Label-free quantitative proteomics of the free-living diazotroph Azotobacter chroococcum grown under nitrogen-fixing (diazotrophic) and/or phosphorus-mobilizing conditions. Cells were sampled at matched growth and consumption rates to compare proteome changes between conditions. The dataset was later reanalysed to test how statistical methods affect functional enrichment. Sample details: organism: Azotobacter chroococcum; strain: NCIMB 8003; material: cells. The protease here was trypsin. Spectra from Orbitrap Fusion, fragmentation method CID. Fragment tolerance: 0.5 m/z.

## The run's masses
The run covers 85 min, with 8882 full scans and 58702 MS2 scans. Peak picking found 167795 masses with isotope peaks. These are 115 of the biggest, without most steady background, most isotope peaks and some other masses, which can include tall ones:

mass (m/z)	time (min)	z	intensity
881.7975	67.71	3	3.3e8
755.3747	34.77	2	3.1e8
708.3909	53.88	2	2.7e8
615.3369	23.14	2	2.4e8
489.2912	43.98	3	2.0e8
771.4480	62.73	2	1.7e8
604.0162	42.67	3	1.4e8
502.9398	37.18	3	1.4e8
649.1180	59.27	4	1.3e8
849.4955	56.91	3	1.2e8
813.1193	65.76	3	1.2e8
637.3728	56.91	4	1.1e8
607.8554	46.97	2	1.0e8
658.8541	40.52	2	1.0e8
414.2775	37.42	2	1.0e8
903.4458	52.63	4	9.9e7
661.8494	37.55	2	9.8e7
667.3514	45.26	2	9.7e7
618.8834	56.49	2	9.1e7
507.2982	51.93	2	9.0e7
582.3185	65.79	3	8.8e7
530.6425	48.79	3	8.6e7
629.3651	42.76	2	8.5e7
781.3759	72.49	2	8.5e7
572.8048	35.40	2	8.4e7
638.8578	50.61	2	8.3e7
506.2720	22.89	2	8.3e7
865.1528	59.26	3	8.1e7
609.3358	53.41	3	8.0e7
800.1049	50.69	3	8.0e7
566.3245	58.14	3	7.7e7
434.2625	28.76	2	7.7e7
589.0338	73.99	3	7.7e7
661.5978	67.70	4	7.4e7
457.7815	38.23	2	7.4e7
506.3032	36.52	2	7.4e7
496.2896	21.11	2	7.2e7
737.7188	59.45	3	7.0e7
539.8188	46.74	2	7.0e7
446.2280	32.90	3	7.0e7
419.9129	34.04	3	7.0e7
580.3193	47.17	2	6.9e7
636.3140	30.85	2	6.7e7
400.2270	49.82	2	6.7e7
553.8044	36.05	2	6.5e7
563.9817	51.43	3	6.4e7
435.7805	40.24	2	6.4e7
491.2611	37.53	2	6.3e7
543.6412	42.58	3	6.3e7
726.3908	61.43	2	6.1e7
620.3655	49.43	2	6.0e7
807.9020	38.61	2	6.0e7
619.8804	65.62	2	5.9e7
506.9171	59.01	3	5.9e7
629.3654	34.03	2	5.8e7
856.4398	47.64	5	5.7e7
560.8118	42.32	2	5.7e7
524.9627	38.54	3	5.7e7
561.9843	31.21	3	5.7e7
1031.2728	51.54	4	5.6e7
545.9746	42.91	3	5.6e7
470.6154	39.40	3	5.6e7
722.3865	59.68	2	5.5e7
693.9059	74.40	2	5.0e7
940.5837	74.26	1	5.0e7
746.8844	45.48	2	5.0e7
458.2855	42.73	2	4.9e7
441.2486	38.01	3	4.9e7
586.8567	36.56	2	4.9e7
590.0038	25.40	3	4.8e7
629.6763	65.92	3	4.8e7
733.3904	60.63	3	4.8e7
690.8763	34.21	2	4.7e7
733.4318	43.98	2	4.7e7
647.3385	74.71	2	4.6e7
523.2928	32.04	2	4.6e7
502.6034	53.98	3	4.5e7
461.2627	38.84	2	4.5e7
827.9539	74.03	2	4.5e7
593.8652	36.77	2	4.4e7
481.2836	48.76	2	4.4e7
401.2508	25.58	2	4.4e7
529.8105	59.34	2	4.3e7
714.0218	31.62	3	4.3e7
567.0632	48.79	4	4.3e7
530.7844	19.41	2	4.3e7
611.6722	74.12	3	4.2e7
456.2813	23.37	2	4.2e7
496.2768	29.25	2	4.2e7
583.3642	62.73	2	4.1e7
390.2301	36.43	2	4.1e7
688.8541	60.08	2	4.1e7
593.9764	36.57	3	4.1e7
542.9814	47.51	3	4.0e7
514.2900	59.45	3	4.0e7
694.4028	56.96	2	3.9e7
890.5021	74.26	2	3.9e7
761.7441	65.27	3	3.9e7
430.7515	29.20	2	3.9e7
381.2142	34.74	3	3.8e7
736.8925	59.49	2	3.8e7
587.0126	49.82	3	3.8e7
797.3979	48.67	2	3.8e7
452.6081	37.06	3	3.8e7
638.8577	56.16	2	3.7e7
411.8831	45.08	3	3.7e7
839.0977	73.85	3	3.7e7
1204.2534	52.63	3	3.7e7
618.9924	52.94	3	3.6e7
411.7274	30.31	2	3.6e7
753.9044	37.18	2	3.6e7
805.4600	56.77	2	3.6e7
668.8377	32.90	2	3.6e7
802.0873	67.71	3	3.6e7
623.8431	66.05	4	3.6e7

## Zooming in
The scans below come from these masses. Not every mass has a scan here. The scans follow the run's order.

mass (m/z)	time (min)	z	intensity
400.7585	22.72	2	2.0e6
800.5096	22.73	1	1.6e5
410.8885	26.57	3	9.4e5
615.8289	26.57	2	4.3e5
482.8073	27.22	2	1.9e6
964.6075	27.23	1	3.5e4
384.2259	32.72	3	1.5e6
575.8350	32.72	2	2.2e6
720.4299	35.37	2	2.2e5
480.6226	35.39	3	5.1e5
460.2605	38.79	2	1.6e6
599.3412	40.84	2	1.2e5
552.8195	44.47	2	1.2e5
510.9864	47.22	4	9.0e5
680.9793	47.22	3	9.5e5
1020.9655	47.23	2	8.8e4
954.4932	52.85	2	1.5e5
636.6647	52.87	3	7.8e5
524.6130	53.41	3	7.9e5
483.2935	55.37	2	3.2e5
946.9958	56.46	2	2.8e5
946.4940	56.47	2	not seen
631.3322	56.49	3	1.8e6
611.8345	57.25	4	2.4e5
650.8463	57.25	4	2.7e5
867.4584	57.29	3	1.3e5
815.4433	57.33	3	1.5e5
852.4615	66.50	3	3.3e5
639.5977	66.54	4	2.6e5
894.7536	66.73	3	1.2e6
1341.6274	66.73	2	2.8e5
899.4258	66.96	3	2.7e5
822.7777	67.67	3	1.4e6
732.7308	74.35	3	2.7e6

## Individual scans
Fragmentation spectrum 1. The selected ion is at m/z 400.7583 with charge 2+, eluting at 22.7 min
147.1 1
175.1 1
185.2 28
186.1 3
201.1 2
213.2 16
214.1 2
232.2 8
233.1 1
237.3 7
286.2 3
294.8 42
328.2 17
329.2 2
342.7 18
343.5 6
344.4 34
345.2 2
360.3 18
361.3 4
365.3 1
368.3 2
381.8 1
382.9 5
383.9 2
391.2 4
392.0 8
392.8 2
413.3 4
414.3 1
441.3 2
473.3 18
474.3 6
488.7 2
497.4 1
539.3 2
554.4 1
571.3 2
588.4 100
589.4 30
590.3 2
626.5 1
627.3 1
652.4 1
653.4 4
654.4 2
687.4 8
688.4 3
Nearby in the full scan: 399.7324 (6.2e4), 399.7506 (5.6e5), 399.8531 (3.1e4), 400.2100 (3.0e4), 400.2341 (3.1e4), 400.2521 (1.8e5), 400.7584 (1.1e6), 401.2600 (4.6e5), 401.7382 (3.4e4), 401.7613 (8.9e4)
Assigned peaks: 232.2 y2 +GR | 360.3 y3 +K | 473.3 y4 +I | 237.3 y4(2+) | 588.4 y5 +D | 294.8 y5(2+) | 687.4 y6 +V | 344.4 y6(2+) | 213.2 b2 +IV | 328.2 b3 +D | 185.2 a2 | 413.3 a4 | 392.0 precursor-H2O(2+) | 361.3 y3 isotope | 474.3 y4 isotope | 589.4 y5 isotope | 688.4 y6 isotope
Proposed peptide: IVDIKGR, 99%

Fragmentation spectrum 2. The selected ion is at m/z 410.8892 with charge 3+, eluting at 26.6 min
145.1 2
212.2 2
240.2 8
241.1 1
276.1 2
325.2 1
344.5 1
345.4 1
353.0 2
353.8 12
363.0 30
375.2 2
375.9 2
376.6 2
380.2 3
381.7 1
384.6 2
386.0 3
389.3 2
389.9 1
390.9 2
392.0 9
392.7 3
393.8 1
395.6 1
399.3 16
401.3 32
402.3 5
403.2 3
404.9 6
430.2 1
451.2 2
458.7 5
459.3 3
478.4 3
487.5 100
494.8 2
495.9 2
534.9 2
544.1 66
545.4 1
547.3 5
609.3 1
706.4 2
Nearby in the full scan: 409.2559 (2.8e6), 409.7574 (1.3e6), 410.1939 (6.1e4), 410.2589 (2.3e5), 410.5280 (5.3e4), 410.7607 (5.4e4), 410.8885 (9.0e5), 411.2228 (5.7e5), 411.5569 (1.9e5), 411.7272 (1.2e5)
Assigned peaks: 401.3 y6(2+) | 458.7 y7(2+) +D | 487.5 y8(2+) +G | 544.1 y9(2+) +L | 363.0 y9(3+) | 392.0 y10(3+) +S | 145.1 b2 +GS | 390.9 b8(2+) | 478.4 y8-H2O(2+) | 240.2 b3-H2O | 404.9 precursor-H2O(3+)
Proposed peptide: GSLGDGRHYLR, 98%

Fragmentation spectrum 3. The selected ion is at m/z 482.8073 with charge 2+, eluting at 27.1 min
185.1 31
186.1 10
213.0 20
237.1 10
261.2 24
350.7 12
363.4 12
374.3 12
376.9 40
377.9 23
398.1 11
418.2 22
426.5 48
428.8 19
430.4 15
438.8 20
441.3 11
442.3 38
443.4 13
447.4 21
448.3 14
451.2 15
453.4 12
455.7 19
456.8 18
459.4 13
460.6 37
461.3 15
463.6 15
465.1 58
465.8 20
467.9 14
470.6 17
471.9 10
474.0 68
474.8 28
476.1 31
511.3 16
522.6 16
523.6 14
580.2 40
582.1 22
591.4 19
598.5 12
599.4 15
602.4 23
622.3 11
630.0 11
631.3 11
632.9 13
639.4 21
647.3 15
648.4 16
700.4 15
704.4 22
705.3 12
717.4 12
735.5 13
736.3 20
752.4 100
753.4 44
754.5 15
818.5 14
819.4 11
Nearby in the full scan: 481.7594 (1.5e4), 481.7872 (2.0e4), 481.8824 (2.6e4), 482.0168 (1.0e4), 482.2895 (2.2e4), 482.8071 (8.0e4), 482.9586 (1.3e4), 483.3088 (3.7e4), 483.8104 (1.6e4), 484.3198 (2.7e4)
Assigned peaks: 261.2 y2 +NK | 374.3 y3 +L | 511.3 y4 +H | 639.4 y5 +Q | 752.4 y6 +I | 376.9 y6(2+) | 426.5 y7(2+) +V | 591.4 b5 | 704.4 b6 +L | 818.5 b7 +N | 622.3 y5-NH3 | 185.1 a2 | 474.0 precursor-H2O(2+) | 705.3 b6 isotope | 753.4 y6 isotope
Proposed peptide: IVIQHLNK, 99%

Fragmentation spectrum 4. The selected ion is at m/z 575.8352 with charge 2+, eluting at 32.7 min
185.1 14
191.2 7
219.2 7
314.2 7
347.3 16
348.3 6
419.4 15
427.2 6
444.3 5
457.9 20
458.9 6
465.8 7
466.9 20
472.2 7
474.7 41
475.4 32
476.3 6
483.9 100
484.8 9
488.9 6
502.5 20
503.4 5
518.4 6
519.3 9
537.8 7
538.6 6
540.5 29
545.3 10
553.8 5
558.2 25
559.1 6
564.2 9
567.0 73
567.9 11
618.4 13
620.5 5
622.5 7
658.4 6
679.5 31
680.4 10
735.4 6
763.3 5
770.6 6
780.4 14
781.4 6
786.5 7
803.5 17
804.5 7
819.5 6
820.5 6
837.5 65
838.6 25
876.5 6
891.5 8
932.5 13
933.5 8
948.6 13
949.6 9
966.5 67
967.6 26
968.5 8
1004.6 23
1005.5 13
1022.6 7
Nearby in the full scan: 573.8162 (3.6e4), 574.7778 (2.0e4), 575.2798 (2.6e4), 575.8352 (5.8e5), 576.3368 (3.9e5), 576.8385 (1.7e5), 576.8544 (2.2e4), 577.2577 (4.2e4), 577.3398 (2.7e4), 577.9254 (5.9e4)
Assigned peaks: 347.3 y3 +SLK | 475.4 y4 +K | 622.5 y5 +F | 679.5 y6 +G | 780.4 y7 +T | 837.5 y8 +G | 419.4 y8(2+) | 966.5 y9 +E | 483.9 y9(2+) | 540.5 y10(2+) +I | 185.1 b2 +AI | 314.2 b3 +E | 472.2 b5 +GT | 891.5 b9 | 1004.6 b10 +L | 819.5 y8-H2O | 820.5 y8-NH3 | 948.6 y9-H2O | 658.4 b7-H2O | 786.5 b8-H2O | 444.3 a5 | 567.0 precursor-H2O(2+) | 476.3 y4 isotope | 680.4 y6 isotope | 781.4 y7 isotope | 838.6 y8 isotope | 949.6 y9-H2O isotope | 967.6 y9 isotope | 1005.5 b10 isotope
Proposed peptide: AIEGTGFKSLK, 99%

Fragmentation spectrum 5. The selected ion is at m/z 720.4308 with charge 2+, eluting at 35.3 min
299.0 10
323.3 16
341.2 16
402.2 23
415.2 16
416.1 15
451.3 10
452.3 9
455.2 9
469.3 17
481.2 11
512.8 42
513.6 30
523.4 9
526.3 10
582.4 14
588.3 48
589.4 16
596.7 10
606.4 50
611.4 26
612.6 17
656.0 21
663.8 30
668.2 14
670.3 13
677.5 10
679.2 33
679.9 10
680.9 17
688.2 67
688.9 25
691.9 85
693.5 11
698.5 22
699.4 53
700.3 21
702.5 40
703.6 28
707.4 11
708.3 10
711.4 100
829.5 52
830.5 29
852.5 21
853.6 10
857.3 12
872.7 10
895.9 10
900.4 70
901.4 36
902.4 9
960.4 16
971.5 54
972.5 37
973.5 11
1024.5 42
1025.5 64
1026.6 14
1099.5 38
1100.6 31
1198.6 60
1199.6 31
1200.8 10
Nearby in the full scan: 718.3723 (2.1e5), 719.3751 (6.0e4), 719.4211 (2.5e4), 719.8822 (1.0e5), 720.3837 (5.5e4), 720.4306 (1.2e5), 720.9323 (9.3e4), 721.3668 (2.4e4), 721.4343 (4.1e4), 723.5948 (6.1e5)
Assigned peaks: 402.2 y3 +QVR | 588.3 y5 +GE | 829.5 y7 +IQ | 415.2 y7(2+) | 900.4 y8 +A | 971.5 y9 +A | 1099.5 y10 +Q | 1198.6 y11 +V | 663.8 y12(2+) +K | 341.2 b3 +LKV | 469.3 b4 +Q | 611.4 b6 +AA | 852.5 b8 +IQ | 323.3 b3-H2O | 451.3 b4-H2O | 523.4 b5-NH3 | 707.4 b7-NH3 | 711.4 precursor-H2O(2+) | 589.4 y5 isotope | 830.5 y7 isotope | 853.6 b8 isotope | 901.4 y8 isotope | 972.5 y9 isotope | 1100.6 y10 isotope | 1199.6 y11 isotope
Proposed peptide: LKVQAAIQGEQVR, 99%

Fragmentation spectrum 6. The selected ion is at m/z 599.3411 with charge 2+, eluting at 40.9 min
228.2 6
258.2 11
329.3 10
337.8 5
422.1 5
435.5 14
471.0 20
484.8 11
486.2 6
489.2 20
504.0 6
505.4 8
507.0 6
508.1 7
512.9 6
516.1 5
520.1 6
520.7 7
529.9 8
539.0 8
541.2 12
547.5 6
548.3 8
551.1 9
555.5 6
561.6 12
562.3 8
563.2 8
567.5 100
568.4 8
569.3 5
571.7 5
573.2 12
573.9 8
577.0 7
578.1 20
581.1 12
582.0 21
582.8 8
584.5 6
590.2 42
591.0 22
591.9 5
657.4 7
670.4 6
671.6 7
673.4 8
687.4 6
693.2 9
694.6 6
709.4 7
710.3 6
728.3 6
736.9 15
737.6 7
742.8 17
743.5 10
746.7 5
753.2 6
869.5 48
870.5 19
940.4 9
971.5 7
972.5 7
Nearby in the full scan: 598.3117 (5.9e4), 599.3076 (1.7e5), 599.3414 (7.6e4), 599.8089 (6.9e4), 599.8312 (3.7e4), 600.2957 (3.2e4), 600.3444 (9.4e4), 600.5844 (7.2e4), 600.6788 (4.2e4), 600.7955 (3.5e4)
Assigned peaks: 489.2 y5 | 673.4 y7 +AI | 869.5 y9 +PV | 435.5 y9(2+) | 940.4 y10 +A | 471.0 y10(2+) | 258.2 b3 +SAV | 329.3 b4 +A | 709.4 b8 | 590.2 precursor-H2O(2+) | 870.5 y9 isotope
Proposed peptide: SAVAPVAIGAGER, 85%; alternatively something unlisted, 15%

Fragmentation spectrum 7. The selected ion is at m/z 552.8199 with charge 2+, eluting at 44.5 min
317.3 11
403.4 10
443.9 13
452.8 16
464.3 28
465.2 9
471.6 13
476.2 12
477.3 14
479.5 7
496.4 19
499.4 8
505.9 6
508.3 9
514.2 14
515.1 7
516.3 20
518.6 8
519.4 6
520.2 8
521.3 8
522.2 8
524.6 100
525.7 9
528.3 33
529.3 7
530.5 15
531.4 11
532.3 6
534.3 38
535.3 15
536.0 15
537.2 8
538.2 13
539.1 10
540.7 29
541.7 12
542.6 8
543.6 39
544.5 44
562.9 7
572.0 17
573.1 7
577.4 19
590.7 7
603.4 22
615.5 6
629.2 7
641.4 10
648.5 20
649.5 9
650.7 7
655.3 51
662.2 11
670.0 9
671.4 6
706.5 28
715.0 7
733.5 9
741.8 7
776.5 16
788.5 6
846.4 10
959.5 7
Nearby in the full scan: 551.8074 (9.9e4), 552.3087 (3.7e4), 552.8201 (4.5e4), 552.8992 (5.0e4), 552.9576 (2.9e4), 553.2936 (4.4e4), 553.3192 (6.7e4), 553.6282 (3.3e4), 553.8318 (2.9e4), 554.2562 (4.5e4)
Assigned peaks: 317.3 y3 +AAR | 464.3 y4 +F | 577.4 y5 +I | 648.5 y6 +A | 776.5 y7 +Q | 452.8 y8(2+) +Q | 496.4 y9(2+) +S | 528.3 b5 | 641.4 b6 +I | 788.5 b7 +F | 543.6 precursor-H2O(2+) | 465.2 y4 isotope | 529.3 b5 isotope | 649.5 y6 isotope
Proposed peptide: LSQQAIFAAR, 99%

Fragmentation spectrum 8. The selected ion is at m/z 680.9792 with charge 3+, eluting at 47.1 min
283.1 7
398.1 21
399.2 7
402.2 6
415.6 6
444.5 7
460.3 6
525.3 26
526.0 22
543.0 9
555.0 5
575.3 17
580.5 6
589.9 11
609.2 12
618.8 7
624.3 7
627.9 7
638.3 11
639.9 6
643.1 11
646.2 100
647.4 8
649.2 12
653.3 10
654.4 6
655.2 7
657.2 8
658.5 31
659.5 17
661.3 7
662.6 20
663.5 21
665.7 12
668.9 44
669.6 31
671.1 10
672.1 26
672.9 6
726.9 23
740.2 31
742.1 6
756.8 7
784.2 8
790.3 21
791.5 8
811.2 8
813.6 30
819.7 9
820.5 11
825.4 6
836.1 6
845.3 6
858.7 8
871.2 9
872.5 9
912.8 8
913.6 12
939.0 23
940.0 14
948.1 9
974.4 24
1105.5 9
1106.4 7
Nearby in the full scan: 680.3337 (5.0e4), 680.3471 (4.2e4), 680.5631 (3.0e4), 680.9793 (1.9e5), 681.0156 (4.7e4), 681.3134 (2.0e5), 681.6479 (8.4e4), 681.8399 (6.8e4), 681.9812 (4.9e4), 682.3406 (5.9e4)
Assigned peaks: 790.3 y7 | 525.3 y9(2+) +MK | 589.9 y10(2+) +E | 658.5 y11(2+) +H | 740.2 y12(2+) +Y | 813.6 y13(2+) +F | 871.2 y14(2+) +D | 638.3 y16(3+) +GN | 784.2 b13(2+) | 948.1 b16(2+) +VLD | 283.1 b3-H2O | 398.1 b4-H2O | 845.3 b7-H2O | 974.4 b8-H2O | 939.0 b16-H2O(2+) | 399.2 b4-H2O isotope | 791.5 y7 isotope
Proposed peptide: EGNDFYHEMKDSNVLDK, 99%

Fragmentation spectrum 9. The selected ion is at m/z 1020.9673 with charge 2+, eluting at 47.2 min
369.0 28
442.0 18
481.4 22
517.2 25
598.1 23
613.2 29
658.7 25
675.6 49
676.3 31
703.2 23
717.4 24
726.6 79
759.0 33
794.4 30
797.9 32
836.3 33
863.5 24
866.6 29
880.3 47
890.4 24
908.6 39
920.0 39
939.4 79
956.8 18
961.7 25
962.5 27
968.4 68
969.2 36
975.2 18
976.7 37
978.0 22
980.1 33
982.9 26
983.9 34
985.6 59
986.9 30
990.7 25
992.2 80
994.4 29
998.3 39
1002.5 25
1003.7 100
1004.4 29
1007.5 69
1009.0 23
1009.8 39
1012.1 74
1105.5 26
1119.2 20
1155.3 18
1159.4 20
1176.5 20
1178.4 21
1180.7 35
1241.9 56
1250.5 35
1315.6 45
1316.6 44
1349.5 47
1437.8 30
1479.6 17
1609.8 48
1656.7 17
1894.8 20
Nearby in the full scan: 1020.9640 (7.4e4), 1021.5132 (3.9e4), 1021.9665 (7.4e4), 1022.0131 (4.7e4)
Assigned peaks: 675.6 y6 | 1315.6 y11 | 658.7 y11(2+) | 956.8 y16(2+) | 863.5 b7 | 890.4 b15(2+) | 1894.8 b16 +D | 1105.5 b9-H2O | 1012.1 precursor-H2O(2+) | 1316.6 y11 isotope
Proposed peptide: EGNDFYHEMKDSNVLDK, 90%

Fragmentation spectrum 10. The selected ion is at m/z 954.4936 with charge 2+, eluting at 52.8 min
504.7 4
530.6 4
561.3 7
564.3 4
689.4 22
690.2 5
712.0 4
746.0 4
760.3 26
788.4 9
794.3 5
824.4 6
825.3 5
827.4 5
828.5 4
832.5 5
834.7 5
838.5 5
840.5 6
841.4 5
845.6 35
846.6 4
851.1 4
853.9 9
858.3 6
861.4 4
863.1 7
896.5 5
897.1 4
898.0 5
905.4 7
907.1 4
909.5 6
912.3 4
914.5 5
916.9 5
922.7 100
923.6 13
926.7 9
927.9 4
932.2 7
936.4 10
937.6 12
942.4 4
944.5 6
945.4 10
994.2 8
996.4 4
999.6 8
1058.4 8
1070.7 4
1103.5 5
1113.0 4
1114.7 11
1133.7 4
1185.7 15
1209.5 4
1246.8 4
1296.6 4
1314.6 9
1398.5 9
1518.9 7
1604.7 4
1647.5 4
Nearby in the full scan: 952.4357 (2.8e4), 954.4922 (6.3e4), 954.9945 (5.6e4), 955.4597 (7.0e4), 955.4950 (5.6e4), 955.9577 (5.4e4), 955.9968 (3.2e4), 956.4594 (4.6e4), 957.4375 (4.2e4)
Assigned peaks: 561.3 y5 | 689.4 y6 +K | 788.4 y7 +V | 845.6 y8 +G | 944.5 y9 +V | 1114.7 y11 +GL | 1185.7 y12 +A | 1314.6 y13 +E | 1518.9 y15 +GF | 760.3 y15(2+) | 824.4 y16(2+) +E | 794.3 b7 | 1604.7 b16 | 827.4 y8-H2O | 936.4 a9 | 945.4 precursor-H2O(2+) | 690.2 y6 isotope | 846.6 y8 isotope
Proposed peptide: M[+15.9949]IEGFEAGLVGVKAGEER, 99%

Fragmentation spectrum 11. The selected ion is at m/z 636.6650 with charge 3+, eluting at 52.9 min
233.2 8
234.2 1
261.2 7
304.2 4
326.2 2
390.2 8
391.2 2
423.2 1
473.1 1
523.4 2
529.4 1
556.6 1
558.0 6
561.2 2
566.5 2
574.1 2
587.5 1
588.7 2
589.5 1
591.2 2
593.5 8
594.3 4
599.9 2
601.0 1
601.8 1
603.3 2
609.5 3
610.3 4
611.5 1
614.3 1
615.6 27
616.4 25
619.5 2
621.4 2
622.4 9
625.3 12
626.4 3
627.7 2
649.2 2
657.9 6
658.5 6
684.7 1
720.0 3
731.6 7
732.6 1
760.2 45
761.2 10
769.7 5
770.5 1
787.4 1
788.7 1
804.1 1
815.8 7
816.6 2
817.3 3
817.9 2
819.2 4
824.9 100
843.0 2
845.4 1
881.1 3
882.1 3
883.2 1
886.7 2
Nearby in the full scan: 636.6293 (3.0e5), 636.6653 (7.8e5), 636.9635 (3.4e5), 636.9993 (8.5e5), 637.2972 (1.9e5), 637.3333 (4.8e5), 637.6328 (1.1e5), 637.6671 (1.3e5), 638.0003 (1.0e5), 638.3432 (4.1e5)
Assigned peaks: 304.2 y2 +ER | 561.2 y5 +AGE | 558.0 y11(2+) | 593.5 y12(2+) +A | 657.9 y13(2+) +E | 731.6 y14(2+) +F | 760.2 y15(2+) +G | 881.1 y17(2+) +IE | 261.2 b2 +M[+15.9949]I | 390.2 b3 +E | 233.2 a2 | 391.2 b3 isotope
Proposed peptide: M[+15.9949]IEGFEAGLVGVKAGEER, 99%

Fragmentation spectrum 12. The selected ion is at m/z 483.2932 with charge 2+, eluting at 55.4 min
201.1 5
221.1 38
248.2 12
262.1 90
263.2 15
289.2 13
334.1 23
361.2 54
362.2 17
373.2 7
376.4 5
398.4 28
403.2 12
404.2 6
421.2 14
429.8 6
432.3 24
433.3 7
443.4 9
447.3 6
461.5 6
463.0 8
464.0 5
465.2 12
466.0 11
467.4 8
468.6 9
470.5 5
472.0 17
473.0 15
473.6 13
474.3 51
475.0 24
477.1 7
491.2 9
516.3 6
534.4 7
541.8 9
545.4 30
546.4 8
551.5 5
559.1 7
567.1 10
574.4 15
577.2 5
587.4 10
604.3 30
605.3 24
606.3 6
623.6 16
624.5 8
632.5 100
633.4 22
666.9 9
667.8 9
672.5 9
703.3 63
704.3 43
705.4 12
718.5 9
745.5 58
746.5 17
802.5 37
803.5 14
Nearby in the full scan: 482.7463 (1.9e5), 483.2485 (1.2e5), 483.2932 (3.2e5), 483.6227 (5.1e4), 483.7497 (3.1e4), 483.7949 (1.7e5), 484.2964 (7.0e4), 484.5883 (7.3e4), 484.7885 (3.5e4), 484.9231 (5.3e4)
Assigned peaks: 248.2 y2 +TK | 361.2 y3 +L | 432.3 y4 +A | 545.4 y5 +L | 632.5 y6 +S | 745.5 y7 +L | 373.2 y7(2+) | 802.5 y8 +G | 221.1 b2 +YG | 334.1 b3 +L | 421.2 b4 +S | 534.4 b5 +L | 718.5 b7 +AL | 403.2 b4-H2O | 516.3 b5-H2O | 577.2 a6 | 474.3 precursor-H2O(2+) | 362.2 y3 isotope | 433.3 y4 isotope | 546.4 y5 isotope | 633.4 y6 isotope | 746.5 y7 isotope | 803.5 y8 isotope
Proposed peptide: YGLSLALTK, 99%

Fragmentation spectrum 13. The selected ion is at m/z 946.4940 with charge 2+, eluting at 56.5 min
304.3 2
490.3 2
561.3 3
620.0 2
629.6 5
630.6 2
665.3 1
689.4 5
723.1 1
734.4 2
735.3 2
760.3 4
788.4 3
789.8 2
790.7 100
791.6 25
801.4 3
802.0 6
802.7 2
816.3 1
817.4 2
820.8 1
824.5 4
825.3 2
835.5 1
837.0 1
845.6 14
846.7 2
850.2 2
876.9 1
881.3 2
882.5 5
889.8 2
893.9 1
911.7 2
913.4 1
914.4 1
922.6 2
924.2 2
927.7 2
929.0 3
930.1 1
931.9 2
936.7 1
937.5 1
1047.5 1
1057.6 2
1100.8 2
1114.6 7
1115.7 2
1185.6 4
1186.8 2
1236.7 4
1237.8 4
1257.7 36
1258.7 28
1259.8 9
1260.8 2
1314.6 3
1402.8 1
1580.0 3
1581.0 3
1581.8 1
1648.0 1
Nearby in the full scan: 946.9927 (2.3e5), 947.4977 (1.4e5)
Compared with scan 10, the neutral mass is about 16.00 Da lighter. Recurring here: that scan's y5, y7, y8, y11 and y16(2+).
Assigned peaks: 490.3 y4 | 561.3 y5 +A | 788.4 y7 +VK | 845.6 y8 +G | 1114.6 y11 +GLV | 824.5 y16(2+) | 1047.5 b10 | 1402.8 b14 | 760.3 b7-H2O | 817.4 b8-H2O | 846.7 y8 isotope | 1115.7 y11 isotope
Proposed peptide: MIEGFEAGLVGVKAGEER, 99%

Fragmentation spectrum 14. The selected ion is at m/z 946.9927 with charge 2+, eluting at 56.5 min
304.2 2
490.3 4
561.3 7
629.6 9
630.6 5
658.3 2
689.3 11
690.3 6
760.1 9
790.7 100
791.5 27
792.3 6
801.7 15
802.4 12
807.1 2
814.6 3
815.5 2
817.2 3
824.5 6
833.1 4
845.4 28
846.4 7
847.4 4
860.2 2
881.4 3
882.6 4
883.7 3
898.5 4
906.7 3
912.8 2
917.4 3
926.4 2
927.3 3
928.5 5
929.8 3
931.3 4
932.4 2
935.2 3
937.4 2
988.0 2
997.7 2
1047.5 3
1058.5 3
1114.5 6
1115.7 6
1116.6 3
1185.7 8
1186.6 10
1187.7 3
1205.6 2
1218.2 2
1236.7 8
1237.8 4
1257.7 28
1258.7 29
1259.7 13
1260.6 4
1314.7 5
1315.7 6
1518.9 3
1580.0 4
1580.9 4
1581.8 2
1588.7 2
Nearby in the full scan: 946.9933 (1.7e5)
Assigned peaks: 304.2 y2 +ER | 490.3 y4 +GE | 561.3 y5 +A | 845.4 y8 +GVK | 1114.5 y11 +GLV | 1518.9 y15 | 760.1 y15(2+) | 824.5 y16(2+) +E | 1047.5 b10 | 1588.7 b16 | 926.4 y9-H2O | 1186.6 b12-NH3 | 689.3 y6 or b6-H2O | 846.4 y8 isotope | 1187.7 b12-NH3 isotope
Proposed peptide: MIEGFEAGLVGVKAGEER picked at isotope +1, 99%

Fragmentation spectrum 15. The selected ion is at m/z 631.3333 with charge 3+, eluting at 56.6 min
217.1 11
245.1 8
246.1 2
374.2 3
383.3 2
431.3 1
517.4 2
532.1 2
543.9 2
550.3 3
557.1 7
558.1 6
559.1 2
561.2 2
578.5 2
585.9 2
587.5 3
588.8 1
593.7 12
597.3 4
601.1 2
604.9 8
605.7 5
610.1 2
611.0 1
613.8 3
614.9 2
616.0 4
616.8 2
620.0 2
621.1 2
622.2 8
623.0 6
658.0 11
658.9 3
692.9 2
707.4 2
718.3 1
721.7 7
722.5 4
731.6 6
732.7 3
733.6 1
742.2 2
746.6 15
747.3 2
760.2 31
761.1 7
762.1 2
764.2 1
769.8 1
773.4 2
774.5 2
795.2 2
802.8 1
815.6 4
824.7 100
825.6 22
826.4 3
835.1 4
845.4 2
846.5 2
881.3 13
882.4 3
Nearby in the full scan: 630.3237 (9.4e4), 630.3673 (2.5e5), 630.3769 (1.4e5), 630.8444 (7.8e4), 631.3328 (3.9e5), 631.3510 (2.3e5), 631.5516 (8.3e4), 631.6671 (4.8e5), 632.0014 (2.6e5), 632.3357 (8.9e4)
Against scan 11, this peptide measures about 16.00 Da lighter. The peaks in common include scan 11's y13(2+), y14(2+), y15(2+) and y17(2+). Moved by the same mass: that scan's b2 to 245.1, b3 to 374.2.
Assigned peaks: 658.0 y13(2+) | 731.6 y14(2+) +F | 760.2 y15(2+) +G | 824.7 y16(2+) +E | 881.3 y17(2+) +I | 245.1 b2 +MI | 374.2 b3 +E | 707.4 b6 +GFE | 217.1 a2 or y3(2+) | 593.7 y12(2+) or b12-H2O(2+)
Proposed peptide: MIEGFEAGLVGVKAGEER, 99%

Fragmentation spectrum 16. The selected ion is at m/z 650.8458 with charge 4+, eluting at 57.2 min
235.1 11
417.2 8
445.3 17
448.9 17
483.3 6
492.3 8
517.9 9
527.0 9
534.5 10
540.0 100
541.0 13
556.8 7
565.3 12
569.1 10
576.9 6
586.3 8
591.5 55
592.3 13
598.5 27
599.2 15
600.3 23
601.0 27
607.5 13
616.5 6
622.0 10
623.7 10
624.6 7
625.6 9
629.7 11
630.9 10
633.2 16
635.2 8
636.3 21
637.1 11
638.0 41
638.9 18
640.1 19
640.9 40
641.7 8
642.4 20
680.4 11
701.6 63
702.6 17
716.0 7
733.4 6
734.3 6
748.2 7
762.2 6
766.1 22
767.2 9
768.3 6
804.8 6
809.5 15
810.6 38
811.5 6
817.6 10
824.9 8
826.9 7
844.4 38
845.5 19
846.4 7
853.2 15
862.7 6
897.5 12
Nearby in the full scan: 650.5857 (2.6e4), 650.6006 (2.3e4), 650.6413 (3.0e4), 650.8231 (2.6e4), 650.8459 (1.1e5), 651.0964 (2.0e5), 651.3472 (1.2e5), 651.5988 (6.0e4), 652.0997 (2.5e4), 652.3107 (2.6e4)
Assigned peaks: 844.4 y8 | 701.6 y13(2+) | 766.1 y14(2+) +E | 853.2 y16(2+) +SS | 565.3 b5 | 733.4 b7 +PA | 448.9 b8(2+) +Y | 492.3 b9(2+) +S | 600.3 b11(2+) +SE | 762.2 b14(2+) +LPL | 810.6 b15(2+) +P | 540.0 y10(2+) or y15(3+) | 809.5 y15(2+) or b23(3+) | 845.5 y8 isotope
Proposed peptide: QHAEVPAYSSELPLPHPYVVPGGR, 90%

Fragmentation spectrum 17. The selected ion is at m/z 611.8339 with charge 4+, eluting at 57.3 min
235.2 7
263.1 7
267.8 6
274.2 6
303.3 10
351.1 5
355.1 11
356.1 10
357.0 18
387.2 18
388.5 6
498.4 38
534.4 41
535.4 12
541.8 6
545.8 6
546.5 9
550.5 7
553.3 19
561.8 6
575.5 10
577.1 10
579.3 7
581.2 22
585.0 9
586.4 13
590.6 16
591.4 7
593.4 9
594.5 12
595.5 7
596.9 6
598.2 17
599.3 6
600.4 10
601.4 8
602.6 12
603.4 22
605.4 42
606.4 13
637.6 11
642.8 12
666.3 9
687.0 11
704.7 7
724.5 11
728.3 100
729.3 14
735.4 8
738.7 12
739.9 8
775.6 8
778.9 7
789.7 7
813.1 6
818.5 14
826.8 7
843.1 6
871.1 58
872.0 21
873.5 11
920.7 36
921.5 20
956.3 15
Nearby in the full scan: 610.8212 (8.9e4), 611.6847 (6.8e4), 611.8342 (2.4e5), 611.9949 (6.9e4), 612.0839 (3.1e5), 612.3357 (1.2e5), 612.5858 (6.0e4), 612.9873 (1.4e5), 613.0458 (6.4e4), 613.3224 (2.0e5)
Assigned peaks: 274.2 y2 +VR | 387.2 y3 +L | 534.4 y4 +F | 267.8 y4(2+) | 605.4 y5 +A | 303.3 y5(2+) | 818.5 y8 +GGV | 728.3 y21(3+) | 263.1 b2 +VY | 871.1 b17(2+) | 581.2 b17(3+) | 920.7 b18(2+) +V | 956.3 b19(2+) +A | 724.5 b21(3+) +FL | 235.2 a2 | 687.0 y13(2+) or b20(3+) | 535.4 y4 isotope | 606.4 y5 isotope
Proposed peptide: VYPNGKADINHFQAAGGVAFLVR, 90%

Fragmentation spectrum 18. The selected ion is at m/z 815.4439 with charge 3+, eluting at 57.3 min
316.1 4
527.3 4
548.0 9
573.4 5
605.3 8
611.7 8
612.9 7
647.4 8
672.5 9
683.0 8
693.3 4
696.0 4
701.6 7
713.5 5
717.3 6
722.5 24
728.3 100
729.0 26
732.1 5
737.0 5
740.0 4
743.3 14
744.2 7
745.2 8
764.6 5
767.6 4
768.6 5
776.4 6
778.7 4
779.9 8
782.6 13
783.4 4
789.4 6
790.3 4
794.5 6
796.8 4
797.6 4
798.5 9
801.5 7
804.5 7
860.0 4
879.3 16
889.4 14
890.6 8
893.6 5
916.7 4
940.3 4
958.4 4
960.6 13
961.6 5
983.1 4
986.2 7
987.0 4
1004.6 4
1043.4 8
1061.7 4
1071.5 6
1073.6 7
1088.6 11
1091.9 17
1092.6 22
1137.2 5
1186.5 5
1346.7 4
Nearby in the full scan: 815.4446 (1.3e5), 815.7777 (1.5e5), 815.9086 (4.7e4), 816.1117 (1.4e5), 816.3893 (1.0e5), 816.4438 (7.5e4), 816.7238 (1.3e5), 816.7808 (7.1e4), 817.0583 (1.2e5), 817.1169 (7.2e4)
Assigned peaks: 889.4 y9 | 960.6 y10 +A | 1088.6 y11 +Q | 893.6 y17(2+) | 986.2 y19(2+) +GK | 1091.9 y21(2+) +PN | 728.3 y21(3+) | 782.6 y22(3+) +Y | 958.4 b9 | 743.3 b13(2+) or y7-H2O | 961.6 y10 isotope
Proposed peptide: VYPNGKADINHFQAAGGVAFLVR, 90%

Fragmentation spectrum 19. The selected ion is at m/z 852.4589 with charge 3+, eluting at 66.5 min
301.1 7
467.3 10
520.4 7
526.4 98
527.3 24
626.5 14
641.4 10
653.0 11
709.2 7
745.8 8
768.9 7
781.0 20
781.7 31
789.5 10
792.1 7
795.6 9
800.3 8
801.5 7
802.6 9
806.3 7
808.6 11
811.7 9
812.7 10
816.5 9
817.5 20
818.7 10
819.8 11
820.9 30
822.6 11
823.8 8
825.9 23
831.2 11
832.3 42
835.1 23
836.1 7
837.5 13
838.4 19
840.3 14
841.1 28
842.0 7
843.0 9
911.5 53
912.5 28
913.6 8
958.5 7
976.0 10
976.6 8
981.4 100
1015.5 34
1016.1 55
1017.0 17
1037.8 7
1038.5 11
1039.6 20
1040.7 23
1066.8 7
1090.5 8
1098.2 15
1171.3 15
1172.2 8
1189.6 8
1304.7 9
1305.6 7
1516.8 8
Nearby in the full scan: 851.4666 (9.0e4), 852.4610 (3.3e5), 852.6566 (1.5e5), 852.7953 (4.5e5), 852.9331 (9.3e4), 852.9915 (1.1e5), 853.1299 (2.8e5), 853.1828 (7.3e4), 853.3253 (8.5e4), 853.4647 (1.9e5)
Assigned peaks: 301.1 y3 +GPK | 526.4 y5 +PQ | 641.4 y6 +D | 911.5 y9 +GNV | 1039.6 y10 +K | 520.4 y10(2+) | 626.5 y12(2+) +IV | 768.9 y15(2+) +AVD | 825.9 y16(2+) +L | 976.0 y19(2+) +DGK | 1171.3 y22(2+) +FDE | 1090.5 b10 | 1189.6 b11 +V | 1304.7 b12 +D | 653.0 b12(2+) | 709.2 b13(2+) +I | 1516.8 b14 +V | 1015.5 b19(2+) | 837.5 y8-NH3 | 816.5 y16-H2O(2+) | 527.3 y5 isotope | 912.5 y9 isotope | 1305.6 b12 isotope
Proposed peptide: TLFDEDGKLAVDIVKGNVDPQGPK, 99%

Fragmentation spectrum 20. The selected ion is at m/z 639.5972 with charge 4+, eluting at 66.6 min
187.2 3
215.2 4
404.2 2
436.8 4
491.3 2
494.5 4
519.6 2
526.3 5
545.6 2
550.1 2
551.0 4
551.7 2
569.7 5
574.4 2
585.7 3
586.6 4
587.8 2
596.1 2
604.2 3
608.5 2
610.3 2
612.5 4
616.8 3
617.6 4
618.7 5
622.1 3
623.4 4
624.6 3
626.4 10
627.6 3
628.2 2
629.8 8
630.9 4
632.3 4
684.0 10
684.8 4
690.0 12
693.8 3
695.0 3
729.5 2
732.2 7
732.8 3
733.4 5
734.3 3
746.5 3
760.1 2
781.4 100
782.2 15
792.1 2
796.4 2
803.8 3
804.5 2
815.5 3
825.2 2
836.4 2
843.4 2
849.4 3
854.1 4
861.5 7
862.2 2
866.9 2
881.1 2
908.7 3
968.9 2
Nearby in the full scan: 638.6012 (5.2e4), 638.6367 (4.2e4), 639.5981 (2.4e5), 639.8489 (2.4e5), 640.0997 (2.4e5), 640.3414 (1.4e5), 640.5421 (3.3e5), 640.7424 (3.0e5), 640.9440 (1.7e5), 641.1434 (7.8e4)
Assigned peaks: 526.3 y5 | 626.4 y12(2+) | 684.0 y13(2+) +D | 733.4 y14(2+) +V | 781.4 y22(3+) | 187.2 a2
Proposed peptide: TLFDEDGKLAVDIVKGNVDPQGPK, 99%

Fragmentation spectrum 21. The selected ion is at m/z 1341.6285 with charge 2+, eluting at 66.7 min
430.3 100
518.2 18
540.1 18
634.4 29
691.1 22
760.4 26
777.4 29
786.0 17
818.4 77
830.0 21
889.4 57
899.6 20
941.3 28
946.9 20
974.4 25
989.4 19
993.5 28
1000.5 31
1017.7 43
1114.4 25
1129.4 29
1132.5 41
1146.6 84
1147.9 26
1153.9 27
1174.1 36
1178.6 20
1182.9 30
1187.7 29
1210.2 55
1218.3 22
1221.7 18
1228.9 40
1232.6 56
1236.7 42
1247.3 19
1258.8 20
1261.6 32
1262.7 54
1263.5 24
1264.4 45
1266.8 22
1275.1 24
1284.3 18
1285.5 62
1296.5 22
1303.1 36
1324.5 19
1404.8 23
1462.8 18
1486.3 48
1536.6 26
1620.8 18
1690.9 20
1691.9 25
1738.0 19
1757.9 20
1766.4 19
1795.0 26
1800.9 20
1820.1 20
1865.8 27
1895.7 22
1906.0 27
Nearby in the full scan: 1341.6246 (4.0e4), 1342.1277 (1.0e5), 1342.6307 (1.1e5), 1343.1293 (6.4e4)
Assigned peaks: 430.3 y4 | 818.4 y7 +FLQ | 889.4 y8 +A | 1017.7 y9 +Q | 1146.6 y10 +E | 1261.6 y11 +D | 1690.9 y15 | 1906.0 y17 +SQ | 777.4 b6 | 1536.6 b13 | 1000.5 y9-NH3 | 1800.9 y16-H2O | 760.4 b6-NH3 | 974.4 b8-H2O | 1691.9 y15 isotope
Proposed peptide: C[+57.0215]PDQYLSQNDSLDEQAFLQPGTR, 90%

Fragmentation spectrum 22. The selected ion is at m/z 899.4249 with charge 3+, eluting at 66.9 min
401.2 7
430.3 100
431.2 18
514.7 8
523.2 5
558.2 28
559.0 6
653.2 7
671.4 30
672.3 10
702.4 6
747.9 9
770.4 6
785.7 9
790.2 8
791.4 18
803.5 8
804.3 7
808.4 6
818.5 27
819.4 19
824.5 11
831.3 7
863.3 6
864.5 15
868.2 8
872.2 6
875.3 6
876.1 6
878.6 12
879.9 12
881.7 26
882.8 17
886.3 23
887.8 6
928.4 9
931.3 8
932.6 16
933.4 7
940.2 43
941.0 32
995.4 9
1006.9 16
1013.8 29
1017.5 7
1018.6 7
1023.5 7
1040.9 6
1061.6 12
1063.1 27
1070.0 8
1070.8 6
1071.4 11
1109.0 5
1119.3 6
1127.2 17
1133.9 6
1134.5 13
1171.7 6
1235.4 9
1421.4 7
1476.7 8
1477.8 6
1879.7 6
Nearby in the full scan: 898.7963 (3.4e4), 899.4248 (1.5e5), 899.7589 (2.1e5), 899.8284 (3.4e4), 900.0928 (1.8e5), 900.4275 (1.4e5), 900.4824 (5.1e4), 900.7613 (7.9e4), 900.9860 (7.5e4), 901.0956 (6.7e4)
Assigned peaks: none
Proposed peptide: none found

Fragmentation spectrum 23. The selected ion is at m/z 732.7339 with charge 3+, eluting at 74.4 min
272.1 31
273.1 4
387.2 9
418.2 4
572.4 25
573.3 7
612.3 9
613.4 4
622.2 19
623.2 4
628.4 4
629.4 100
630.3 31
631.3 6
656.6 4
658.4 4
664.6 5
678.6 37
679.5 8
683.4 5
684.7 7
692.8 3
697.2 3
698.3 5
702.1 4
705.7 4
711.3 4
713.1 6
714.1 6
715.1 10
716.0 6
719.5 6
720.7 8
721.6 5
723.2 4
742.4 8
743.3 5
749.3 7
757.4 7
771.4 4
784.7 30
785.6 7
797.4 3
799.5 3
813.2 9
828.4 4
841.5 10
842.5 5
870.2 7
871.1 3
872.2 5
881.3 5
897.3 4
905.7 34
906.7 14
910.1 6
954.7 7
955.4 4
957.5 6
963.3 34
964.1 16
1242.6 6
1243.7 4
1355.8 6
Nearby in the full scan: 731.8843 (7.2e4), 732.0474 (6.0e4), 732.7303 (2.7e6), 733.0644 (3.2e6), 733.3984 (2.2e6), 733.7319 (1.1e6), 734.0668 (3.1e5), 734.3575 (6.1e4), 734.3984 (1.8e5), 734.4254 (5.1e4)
Assigned peaks: 272.1 y2 +PR | 387.2 y3 +D | 629.4 y6 +GNA | 742.4 y7 +L | 841.5 y8 +V | 954.7 y9 +I | 658.4 b6 | 757.4 b7 +V | 828.4 b8 +A | 957.5 b9 +E | 1242.6 b12 +ADV | 622.2 b12(2+) | 1355.8 b13 +I | 678.6 b13(2+) | 784.7 b15(2+) +VL | 813.2 b16(2+) +G | 870.2 b17(2+) +N | 905.7 b18(2+) +A | 963.3 b19(2+) +D | 612.3 y6-NH3 | 572.4 y5 or b11(2+) | 613.4 y6-NH3 isotope | 630.3 y6 isotope | 743.3 y7 isotope | 842.5 y8 isotope | 1243.7 b12 isotope
Proposed peptide: SDLDKVVAEADVIVLGNADPR, 99%

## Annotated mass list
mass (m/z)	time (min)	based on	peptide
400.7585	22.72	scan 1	IVDIKGR
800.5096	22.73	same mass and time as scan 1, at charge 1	IVDIKGR
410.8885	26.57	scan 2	GSLGDGRHYLR
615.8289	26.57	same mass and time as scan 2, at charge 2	GSLGDGRHYLR
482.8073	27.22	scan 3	IVIQHLNK
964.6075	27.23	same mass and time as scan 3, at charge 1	IVIQHLNK
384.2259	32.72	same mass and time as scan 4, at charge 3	AIEGTGFKSLK
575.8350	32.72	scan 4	AIEGTGFKSLK
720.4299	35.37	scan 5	LKVQAAIQGEQVR
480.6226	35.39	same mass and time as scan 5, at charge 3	LKVQAAIQGEQVR
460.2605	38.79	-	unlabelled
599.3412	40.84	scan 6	SAVAPVAIGAGER
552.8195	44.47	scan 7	LSQQAIFAAR
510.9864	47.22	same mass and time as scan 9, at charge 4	EGNDFYHEMKDSNVLDK
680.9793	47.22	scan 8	EGNDFYHEMKDSNVLDK
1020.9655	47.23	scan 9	EGNDFYHEMKDSNVLDK
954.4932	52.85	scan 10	M[+15.9949]IEGFEAGLVGVKAGEER
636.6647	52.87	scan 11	M[+15.9949]IEGFEAGLVGVKAGEER
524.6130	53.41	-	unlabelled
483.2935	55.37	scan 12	YGLSLALTK
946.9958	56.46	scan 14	MIEGFEAGLVGVKAGEER picked at isotope +1
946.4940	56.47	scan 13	MIEGFEAGLVGVKAGEER
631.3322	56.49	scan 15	MIEGFEAGLVGVKAGEER
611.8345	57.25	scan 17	VYPNGKADINHFQAAGGVAFLVR
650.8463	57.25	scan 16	QHAEVPAYSSELPLPHPYVVPGGR
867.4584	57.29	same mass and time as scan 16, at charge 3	QHAEVPAYSSELPLPHPYVVPGGR
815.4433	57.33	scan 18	VYPNGKADINHFQAAGGVAFLVR
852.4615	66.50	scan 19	TLFDEDGKLAVDIVKGNVDPQGPK
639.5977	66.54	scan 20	TLFDEDGKLAVDIVKGNVDPQGPK
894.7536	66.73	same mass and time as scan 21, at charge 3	C[+57.0215]PDQYLSQNDSLDEQAFLQPGTR
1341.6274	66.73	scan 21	C[+57.0215]PDQYLSQNDSLDEQAFLQPGTR
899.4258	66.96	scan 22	unlabelled
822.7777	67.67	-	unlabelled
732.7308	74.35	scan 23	SDLDKVVAEADVIVLGNADPR